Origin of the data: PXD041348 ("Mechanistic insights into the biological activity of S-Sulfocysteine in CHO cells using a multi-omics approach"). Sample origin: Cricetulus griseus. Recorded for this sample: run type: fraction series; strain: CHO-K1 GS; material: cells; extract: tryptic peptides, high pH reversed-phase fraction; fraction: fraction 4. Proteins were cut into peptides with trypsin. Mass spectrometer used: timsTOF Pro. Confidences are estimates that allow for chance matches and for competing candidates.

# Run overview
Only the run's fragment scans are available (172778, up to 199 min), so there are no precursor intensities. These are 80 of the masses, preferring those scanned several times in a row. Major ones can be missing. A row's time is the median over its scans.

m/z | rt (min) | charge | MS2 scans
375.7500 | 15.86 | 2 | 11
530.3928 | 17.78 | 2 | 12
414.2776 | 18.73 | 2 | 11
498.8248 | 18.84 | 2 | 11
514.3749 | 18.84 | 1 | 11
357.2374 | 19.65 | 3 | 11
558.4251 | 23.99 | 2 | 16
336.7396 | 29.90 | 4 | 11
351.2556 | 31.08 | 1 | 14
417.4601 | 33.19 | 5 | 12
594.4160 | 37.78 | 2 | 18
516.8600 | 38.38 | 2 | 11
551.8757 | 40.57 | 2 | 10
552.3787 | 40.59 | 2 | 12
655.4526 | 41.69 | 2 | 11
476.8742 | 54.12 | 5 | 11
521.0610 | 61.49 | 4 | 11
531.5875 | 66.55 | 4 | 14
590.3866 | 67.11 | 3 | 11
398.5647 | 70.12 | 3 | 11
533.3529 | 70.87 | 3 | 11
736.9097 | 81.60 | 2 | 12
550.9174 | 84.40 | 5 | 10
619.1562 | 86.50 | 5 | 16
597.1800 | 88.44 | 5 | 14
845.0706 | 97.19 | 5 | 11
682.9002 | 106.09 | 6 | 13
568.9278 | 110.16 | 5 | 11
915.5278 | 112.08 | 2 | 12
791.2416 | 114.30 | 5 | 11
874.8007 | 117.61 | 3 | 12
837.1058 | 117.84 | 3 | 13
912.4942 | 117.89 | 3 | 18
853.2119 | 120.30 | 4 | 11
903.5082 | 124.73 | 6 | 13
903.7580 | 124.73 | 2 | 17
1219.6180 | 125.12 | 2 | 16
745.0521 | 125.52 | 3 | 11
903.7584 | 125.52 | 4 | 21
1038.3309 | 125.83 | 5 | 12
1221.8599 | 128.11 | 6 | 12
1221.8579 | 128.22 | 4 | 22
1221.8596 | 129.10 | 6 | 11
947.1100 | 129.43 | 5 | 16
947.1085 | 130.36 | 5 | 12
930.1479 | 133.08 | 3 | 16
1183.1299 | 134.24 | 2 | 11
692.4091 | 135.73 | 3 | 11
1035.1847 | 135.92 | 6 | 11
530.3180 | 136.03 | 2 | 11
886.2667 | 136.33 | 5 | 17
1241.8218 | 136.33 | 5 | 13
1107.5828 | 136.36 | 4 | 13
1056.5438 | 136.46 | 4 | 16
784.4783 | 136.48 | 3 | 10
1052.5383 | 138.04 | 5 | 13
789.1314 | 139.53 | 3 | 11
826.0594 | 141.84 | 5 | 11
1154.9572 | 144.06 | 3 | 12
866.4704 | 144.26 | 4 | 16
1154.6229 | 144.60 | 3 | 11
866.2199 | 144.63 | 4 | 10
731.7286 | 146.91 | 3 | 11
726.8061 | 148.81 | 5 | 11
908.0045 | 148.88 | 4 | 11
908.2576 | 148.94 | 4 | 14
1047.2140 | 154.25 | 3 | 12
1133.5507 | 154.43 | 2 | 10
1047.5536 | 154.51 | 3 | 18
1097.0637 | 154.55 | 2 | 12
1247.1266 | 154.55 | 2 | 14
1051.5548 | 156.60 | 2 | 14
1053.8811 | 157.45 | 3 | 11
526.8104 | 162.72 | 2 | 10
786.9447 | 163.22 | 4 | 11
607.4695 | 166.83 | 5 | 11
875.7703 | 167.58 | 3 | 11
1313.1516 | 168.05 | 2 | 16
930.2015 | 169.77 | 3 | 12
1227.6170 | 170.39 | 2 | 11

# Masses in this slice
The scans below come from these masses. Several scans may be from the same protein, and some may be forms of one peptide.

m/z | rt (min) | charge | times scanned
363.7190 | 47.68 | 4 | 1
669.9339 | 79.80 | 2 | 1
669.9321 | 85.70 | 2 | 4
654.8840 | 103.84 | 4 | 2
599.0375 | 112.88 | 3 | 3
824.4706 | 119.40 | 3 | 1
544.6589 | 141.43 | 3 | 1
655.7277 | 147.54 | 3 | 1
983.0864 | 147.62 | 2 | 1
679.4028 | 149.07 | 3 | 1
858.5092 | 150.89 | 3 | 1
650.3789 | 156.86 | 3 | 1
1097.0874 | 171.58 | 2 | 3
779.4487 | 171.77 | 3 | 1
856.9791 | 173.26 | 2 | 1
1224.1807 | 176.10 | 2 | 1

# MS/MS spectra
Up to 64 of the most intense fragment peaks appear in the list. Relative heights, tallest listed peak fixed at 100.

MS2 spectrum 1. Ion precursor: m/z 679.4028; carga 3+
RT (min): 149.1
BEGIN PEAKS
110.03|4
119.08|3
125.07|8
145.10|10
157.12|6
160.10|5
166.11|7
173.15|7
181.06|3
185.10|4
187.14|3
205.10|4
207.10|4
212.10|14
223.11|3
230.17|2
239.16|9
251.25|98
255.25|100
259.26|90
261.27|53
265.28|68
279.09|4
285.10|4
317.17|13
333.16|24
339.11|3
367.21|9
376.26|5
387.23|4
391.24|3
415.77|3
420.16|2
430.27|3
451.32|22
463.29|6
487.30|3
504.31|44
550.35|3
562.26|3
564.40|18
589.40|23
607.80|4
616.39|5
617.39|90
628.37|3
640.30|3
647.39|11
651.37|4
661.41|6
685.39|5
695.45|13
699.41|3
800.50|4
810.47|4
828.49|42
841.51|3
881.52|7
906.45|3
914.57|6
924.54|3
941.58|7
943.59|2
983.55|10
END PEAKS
Likeliest peptide: [+304.2071]-AAGIPNLITADMIK[+304.2071]
Estimated confidence: 0.99
Alternative assignments: none in contention
Assignments: 617.39 b4, 504.31 b3, 828.49 b6, 589.40 a4, 451.32 y1, 564.40 y2, 695.45 y3, 881.52 y5, 941.58 b7, 376.26 b1, 810.47 y4, 800.50 a6, 924.54 b7-NH3

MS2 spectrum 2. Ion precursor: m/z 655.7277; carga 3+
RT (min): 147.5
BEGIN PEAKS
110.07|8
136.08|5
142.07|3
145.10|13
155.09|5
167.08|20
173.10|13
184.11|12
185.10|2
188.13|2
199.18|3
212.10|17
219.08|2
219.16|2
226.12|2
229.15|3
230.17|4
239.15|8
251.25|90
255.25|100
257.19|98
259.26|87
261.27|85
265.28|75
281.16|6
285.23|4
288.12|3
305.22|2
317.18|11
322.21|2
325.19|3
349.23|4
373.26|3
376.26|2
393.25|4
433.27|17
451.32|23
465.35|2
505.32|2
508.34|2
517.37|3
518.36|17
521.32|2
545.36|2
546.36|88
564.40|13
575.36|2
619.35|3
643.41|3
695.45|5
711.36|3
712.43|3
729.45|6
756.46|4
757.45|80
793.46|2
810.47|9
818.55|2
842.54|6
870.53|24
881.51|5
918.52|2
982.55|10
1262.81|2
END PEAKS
Compared with scan 1, the neutral mass is about 71.03 Da lighter. Recurring here: that scan's b1, y1, y2, y3, y4 and y5. Moved by the same mass: scan 1's b3 to 433.27 (b2 here), b4 to 546.36 (b3 here), b6 to 757.45 (b5 here), b7 to 870.53 (b6 here).
Likeliest peptide: [+304.2071]-AGIPNLITADMIK[+304.2071]
Estimated confidence: 0.99
Alternative assignments: none in contention
Assignments: 546.36 b3, 757.45 b5, 870.53 b6, 451.32 y1, 433.27 b2, 518.36 a3, 564.40 y2, 982.55 y6, 810.47 y4, 842.54 a6, 729.45 a5, 881.51 y5, 695.45 y3, 325.19 internal IPN, 288.12 internal TAD, 643.41 b4, 376.26 b1

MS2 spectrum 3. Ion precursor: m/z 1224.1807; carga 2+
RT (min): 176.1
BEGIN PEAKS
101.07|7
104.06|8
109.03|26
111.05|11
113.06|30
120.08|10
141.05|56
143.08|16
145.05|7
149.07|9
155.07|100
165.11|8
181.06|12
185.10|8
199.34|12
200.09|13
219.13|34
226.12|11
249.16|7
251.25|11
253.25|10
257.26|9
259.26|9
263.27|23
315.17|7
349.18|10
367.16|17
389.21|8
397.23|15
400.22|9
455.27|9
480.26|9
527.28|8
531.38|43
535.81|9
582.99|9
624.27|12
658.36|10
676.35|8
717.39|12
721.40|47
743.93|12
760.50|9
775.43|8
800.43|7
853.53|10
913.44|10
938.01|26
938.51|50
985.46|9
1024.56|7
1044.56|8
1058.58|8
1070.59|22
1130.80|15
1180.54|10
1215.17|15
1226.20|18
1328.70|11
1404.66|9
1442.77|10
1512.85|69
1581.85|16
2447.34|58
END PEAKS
Likeliest peptide: no peptide assigned

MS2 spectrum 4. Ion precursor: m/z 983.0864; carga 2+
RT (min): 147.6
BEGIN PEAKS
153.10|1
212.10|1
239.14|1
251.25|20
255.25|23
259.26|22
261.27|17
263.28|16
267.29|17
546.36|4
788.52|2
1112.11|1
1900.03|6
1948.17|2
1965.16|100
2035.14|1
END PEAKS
Likeliest peptide: [+304.2071]-AGIPNLITADMIK[+304.2071]
Estimated confidence: 0.45
Alternative assignments: none in contention
Assignments: 1965.16 precursor, 546.36 b3

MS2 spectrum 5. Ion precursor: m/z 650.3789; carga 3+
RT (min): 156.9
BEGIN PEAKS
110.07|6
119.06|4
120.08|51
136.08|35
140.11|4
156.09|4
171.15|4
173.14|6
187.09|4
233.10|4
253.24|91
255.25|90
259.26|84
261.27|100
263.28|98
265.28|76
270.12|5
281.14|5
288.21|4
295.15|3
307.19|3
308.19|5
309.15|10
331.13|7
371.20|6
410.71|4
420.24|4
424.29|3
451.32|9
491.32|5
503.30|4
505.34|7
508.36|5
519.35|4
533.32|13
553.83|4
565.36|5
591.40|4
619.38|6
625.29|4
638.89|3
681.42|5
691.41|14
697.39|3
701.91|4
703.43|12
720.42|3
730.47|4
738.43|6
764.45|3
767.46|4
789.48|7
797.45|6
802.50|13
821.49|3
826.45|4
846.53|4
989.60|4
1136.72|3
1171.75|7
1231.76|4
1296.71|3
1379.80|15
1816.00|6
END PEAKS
Likeliest peptide: [+304.2071]-DLLGVVFYGTEK[+304.2071]
Estimated confidence: 0.98
Alternative assignments: none in contention
Assignments: 120.08 imm F, 136.08 imm Y, 533.32 b2, 802.50 b5, 703.43 b4, 451.32 y1, 738.43 y4, 681.42 y3, 420.24 b1, 720.42 y4-H2O

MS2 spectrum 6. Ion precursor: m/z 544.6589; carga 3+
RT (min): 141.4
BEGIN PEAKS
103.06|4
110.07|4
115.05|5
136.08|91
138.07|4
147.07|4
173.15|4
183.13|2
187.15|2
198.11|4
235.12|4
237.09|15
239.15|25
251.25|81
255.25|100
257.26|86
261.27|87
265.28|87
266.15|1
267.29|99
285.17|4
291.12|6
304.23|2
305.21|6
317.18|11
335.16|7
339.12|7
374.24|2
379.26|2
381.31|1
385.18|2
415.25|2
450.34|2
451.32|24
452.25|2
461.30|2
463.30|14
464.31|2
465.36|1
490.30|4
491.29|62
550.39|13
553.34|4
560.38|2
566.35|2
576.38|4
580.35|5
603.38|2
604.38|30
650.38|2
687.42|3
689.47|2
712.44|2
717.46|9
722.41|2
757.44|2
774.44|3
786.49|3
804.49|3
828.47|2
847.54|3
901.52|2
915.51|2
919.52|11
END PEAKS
Likeliest peptide: [+304.2071]-WLLSDYVK[+304.2071]
Estimated confidence: 0.99
Alternative assignments: none in contention
Assignments: 136.08 imm Y, 491.29 b1, 604.38 b2, 451.32 y1, 463.30 a1, 550.39 y2, 919.52 b5, 717.46 b3, 305.21 cleaved tag, 576.38 a2, 804.49 b4, 786.49 b4-H2O, 915.51 y5, 689.47 a3, 828.47 y4

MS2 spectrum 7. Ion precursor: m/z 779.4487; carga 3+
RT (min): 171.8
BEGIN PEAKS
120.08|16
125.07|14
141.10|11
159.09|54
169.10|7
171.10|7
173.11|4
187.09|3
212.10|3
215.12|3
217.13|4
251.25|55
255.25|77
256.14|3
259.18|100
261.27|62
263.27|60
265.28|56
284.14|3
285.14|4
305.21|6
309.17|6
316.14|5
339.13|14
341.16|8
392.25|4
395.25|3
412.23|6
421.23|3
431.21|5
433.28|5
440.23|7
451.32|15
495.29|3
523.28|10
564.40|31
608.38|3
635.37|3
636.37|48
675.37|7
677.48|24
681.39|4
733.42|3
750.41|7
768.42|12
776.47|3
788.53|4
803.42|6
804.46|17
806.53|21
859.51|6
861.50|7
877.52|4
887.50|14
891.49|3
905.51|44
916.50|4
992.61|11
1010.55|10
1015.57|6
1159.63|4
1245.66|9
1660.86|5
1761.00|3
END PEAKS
Likeliest peptide: [+304.2071]-SMLPATPWGVWEIIK[+304.2071]
Estimated confidence: 0.99
Alternative assignments: none in contention
Assignments: 159.09 imm W, 636.37 b3, 905.51 b6, 564.40 y2, 677.48 y3, 806.53 y4, 804.46 b5, 451.32 y1, 887.50 b6-H2O, 992.61 y5, 523.28 b2, 1245.66 b9, 341.16 internal PWG, 440.23 internal PWGV, 305.21 cleaved tag, 788.53 y4-H2O, 392.25 b1, 395.25 y4-NH3++, 776.47 a5, 608.38 a3, 495.29 a2, 733.42 b4

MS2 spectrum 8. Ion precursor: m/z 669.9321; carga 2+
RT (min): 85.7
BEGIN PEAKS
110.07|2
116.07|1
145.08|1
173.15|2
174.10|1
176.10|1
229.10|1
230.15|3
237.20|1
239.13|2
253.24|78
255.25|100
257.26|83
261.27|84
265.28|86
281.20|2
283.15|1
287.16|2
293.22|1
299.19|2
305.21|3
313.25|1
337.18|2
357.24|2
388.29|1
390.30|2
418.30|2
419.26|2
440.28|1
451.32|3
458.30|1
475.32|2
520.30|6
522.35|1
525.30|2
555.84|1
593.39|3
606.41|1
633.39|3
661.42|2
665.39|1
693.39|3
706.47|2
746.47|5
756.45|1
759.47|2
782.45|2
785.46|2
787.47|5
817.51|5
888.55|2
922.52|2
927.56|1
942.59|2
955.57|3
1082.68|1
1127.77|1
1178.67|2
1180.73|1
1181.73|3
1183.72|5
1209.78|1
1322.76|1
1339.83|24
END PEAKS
Likeliest peptide: [+304.2071]-NTIIAAK[+304.2071]
Estimated confidence: 0.85
Alternative assignments: none in contention
Assignments: 520.30 b2, 817.51 b5, 746.47 b4, 593.39 y3, 633.39 b3, 451.32 y1, 305.21 cleaved tag, 706.47 y4, 661.42 precursor-NH3++, 419.26 b1, 888.55 b6, 522.35 y2

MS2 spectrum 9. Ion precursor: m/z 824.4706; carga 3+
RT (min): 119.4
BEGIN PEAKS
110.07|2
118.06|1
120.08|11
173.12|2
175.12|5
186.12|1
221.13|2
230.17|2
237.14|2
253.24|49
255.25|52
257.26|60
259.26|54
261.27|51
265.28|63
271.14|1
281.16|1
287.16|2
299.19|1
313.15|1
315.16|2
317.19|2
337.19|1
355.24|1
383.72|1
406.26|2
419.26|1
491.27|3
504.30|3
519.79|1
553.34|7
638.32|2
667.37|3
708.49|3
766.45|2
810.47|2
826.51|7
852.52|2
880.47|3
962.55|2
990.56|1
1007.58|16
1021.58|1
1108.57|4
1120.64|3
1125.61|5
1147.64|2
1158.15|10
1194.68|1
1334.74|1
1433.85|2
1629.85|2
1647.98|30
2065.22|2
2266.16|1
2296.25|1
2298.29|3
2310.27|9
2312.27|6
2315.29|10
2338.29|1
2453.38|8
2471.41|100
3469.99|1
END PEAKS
Likeliest peptide: [+304.2071]-TFNVNTGSLLLPSDTK[+304.2071]R
Estimated confidence: 0.90
Alternative assignments: none in contention
Assignments: 2471.41 precursor, 1007.58 y6, 120.08 imm F, 175.12 y1, 1108.57 b8-NH3, 504.30 y6++, 667.37 b3, 1433.85 y10, 406.26 b1, 766.45 b4, 990.56 y6-NH3, 1334.74 b10-NH3

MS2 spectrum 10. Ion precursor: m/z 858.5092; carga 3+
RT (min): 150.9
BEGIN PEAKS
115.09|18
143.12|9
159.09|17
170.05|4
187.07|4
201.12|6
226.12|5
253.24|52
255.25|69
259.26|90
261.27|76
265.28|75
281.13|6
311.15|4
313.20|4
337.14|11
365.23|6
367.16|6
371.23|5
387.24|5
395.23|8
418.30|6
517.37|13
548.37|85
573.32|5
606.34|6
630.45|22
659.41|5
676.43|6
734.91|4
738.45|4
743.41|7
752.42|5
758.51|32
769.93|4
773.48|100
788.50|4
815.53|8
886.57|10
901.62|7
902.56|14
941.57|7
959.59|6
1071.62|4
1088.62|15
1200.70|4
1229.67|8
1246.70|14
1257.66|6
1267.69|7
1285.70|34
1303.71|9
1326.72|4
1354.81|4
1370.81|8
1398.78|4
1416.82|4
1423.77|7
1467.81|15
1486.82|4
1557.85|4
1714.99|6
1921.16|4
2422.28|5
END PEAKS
Likeliest peptide: [+304.2071]-IVLQGSGEGTGLSALLPQPK[+304.2071]
Estimated confidence: 0.99
Alternative assignments: none in contention
Assignments: 773.48 y4, 548.37 y2, 1285.70 b11-H2O, 758.51 b4, 630.45 b3, 1088.62 b8, 1246.70 b10, 902.56 b6, 517.37 b2, 886.57 y5, 1303.71 b11, 815.53 b5, 1229.67 b10-NH3, 941.57 b7-H2O, 676.43 y3, 201.12 internal LS, 959.59 b7, 418.30 b1, 659.41 y3-NH3, 226.12 internal PQ, 387.24 y4++, 1486.82 b13-NH3, 1557.85 b14-NH3, 1071.62 b8-NH3, 1416.82 b12, 1398.78 b12-H2O

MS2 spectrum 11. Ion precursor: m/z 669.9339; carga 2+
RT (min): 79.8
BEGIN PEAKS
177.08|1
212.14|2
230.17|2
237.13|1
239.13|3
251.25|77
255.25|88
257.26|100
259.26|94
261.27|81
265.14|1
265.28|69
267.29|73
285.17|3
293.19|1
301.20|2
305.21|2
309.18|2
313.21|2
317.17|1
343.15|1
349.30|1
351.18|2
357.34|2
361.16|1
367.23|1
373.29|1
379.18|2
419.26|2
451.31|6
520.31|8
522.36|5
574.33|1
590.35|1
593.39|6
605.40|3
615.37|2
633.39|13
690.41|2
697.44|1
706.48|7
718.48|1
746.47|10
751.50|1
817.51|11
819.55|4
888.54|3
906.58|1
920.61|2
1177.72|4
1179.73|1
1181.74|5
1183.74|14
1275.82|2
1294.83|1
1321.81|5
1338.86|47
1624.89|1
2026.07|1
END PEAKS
Same precursor as scan 8, but 6 min earlier. The peaks in common include scan 8's b3, b4, b5, b6, y1, y2, y3 and y4.
Likeliest peptide: [+304.2071]-NTIIAAK[+304.2071]
Estimated confidence: 0.85
Alternative assignments: none in contention
Assignments: 1338.86 precursor, 633.39 b3, 817.51 b5, 746.47 b4, 520.31 b2, 706.48 y4, 593.39 y3, 451.31 y1, 522.36 y2, 819.55 y5, 605.40 a3, 888.54 b6, 419.26 b1, 305.21 cleaved tag, 920.61 y6, 615.37 b3-H2O, 718.48 a4

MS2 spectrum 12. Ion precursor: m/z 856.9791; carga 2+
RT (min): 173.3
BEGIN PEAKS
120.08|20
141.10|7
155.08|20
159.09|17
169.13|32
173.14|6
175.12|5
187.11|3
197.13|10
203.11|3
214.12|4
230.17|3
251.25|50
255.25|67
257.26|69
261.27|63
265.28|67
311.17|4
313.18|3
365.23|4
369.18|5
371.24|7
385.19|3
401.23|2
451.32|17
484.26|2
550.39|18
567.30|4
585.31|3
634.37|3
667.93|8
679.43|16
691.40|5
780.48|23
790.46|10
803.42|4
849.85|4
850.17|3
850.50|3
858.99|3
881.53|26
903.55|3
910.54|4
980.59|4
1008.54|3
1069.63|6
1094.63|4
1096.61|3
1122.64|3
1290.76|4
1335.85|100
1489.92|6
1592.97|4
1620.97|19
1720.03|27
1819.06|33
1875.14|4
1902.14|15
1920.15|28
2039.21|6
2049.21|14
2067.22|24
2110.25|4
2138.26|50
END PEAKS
Likeliest peptide: unidentified
Part of the spectrum fits: [+304.2071]-VETGVLK[+304.2071]PGMVVTFAPVNVTTEVK[+304.2071], 4+, precursor 857.75. Ions: 451.32 y1, 550.39 y2, 679.43 y3, 691.40 b4, 780.48 y4, 790.46 b5, 881.53 y5, 980.59 y6, 1094.63 y7, 1290.76 y9, 1335.85 b7, 1489.92 b9, 1620.97 b10, 1720.03 b11, 1920.15 b13, 2067.22 b14, 2138.26 b15

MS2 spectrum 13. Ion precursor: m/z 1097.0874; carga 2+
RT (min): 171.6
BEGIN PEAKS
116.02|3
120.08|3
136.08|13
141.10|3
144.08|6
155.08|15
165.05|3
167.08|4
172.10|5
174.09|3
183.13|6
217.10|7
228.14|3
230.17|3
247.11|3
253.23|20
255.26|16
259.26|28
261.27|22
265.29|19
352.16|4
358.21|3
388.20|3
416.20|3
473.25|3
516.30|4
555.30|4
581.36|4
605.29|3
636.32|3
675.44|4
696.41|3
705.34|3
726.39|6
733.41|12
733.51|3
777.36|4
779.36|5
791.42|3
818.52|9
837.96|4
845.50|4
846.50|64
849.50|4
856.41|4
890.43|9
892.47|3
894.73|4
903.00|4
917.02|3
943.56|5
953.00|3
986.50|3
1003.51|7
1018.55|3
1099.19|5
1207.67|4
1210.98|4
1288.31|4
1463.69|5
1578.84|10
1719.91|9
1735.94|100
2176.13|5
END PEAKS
Likeliest peptide: no confident match

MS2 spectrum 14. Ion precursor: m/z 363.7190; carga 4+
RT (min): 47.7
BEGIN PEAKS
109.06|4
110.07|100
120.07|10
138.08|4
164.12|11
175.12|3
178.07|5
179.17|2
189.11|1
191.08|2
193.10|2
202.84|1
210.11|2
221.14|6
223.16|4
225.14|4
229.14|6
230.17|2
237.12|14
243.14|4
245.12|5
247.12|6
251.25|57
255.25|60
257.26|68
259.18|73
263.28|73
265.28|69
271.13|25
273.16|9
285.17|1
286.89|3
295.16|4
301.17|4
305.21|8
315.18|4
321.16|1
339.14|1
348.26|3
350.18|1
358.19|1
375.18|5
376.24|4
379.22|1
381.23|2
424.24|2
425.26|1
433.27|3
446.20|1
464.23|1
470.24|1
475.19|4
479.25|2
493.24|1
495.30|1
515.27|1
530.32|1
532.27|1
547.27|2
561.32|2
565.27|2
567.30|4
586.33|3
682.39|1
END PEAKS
Likeliest peptide: unknown

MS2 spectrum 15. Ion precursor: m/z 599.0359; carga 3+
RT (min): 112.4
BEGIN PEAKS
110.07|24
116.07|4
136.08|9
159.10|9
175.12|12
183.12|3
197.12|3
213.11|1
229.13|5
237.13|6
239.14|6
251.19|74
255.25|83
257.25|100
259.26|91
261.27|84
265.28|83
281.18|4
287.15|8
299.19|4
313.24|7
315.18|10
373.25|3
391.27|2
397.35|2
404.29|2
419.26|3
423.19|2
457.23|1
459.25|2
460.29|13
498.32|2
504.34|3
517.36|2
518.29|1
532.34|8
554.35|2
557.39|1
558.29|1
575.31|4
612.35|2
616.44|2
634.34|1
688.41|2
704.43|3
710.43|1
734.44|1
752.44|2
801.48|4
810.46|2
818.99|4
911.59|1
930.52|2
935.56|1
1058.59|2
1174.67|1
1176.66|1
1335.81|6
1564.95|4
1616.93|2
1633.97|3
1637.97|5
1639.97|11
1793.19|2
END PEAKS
Likeliest peptide: [+304.2071]-K[+304.2071]QELLDALTR
Estimated confidence: 0.90
Alternative assignments: none in contention
Assignments: 460.29 y4, 175.12 y1, 1335.81 b6, 575.31 y5, 801.48 y7, 930.52 y8, 1058.59 y9, 554.35 b4++, 558.29 y5-NH3

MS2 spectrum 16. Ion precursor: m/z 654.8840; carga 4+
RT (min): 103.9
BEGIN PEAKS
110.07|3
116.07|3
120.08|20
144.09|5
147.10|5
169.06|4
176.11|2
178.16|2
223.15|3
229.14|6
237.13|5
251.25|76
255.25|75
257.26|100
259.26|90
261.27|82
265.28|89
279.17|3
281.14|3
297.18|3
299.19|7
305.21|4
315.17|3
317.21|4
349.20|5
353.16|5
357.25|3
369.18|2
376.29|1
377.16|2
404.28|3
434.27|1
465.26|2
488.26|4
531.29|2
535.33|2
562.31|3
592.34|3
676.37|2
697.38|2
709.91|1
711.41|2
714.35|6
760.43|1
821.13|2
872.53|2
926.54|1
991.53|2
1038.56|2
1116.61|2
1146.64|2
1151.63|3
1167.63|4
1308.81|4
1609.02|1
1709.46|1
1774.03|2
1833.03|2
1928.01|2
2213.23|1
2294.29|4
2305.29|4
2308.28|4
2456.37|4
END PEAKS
Likeliest peptide: [+304.2071]-VMGFLADK[+304.2071]K[+304.2071]PEQGQR
Estimated confidence: 0.90
Alternative assignments: none in contention
Assignments: 714.35 y6, 488.26 y4, 305.21 cleaved tag, 404.28 b1, 592.34 b3, 535.33 b2, 1146.64 y7, 1038.56 b7, 2213.23 y14, 376.29 a1

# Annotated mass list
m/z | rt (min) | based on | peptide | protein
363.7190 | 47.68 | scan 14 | unknown | -
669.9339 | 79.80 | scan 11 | [+304.2071]-NTIIAAK[+304.2071] | Mthfd2
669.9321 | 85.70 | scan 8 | [+304.2071]-NTIIAAK[+304.2071] | Mthfd2
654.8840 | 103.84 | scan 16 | [+304.2071]-VMGFLADK[+304.2071]K[+304.2071]PEQGQR | Cpsf3
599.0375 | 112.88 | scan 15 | [+304.2071]-K[+304.2071]QELLDALTR | Xrcc6
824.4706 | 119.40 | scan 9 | [+304.2071]-TFNVNTGSLLLPSDTK[+304.2071]R | Xrcc6
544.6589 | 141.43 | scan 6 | [+304.2071]-WLLSDYVK[+304.2071] | Cpsf3
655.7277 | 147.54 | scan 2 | [+304.2071]-AGIPNLITADMIK[+304.2071] | Mthfd2
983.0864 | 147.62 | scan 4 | [+304.2071]-AGIPNLITADMIK[+304.2071] (only a guess) | Mthfd2, if the peptide is right
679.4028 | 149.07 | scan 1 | [+304.2071]-AAGIPNLITADMIK[+304.2071] | Mthfd2
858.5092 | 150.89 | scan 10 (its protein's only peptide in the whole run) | [+304.2071]-IVLQGSGEGTGLSALLPQPK[+304.2071] | Prcc (rests on one peptide)
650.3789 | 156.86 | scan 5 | [+304.2071]-DLLGVVFYGTEK[+304.2071] | Xrcc6
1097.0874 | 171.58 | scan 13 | unknown | -
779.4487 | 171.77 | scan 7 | [+304.2071]-SMLPATPWGVWEIIK[+304.2071] | Mthfd2
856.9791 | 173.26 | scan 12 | unknown | -
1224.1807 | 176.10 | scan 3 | unknown | -

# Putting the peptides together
- Scans 1, 2, 7, 8 and 11: 4 peptides of Bifunctional methylenetetrahydrofolate dehydrogenase/cyclohydrolase, mitochondrial (Mthfd2, G3I4A7). These scans cover residues 171-185, 253-266 and 323-329 of its 350 residues. Scan 4 may belong here too.
- Scans 5, 9 and 15: 3 peptides of X-ray repair cross-complementing protein 6 (Xrcc6, A0A9J7FI19). These scans cover residues 79-90, 300-316 and 594-603 of its 608 residues.
- Scans 6 and 16: 2 peptides of Cleavage and polyadenylation specificity factor subunit 3 (Cpsf3, A0A8C2LYA8). These scans cover residues 105-112 and 466-480 of its 684 residues.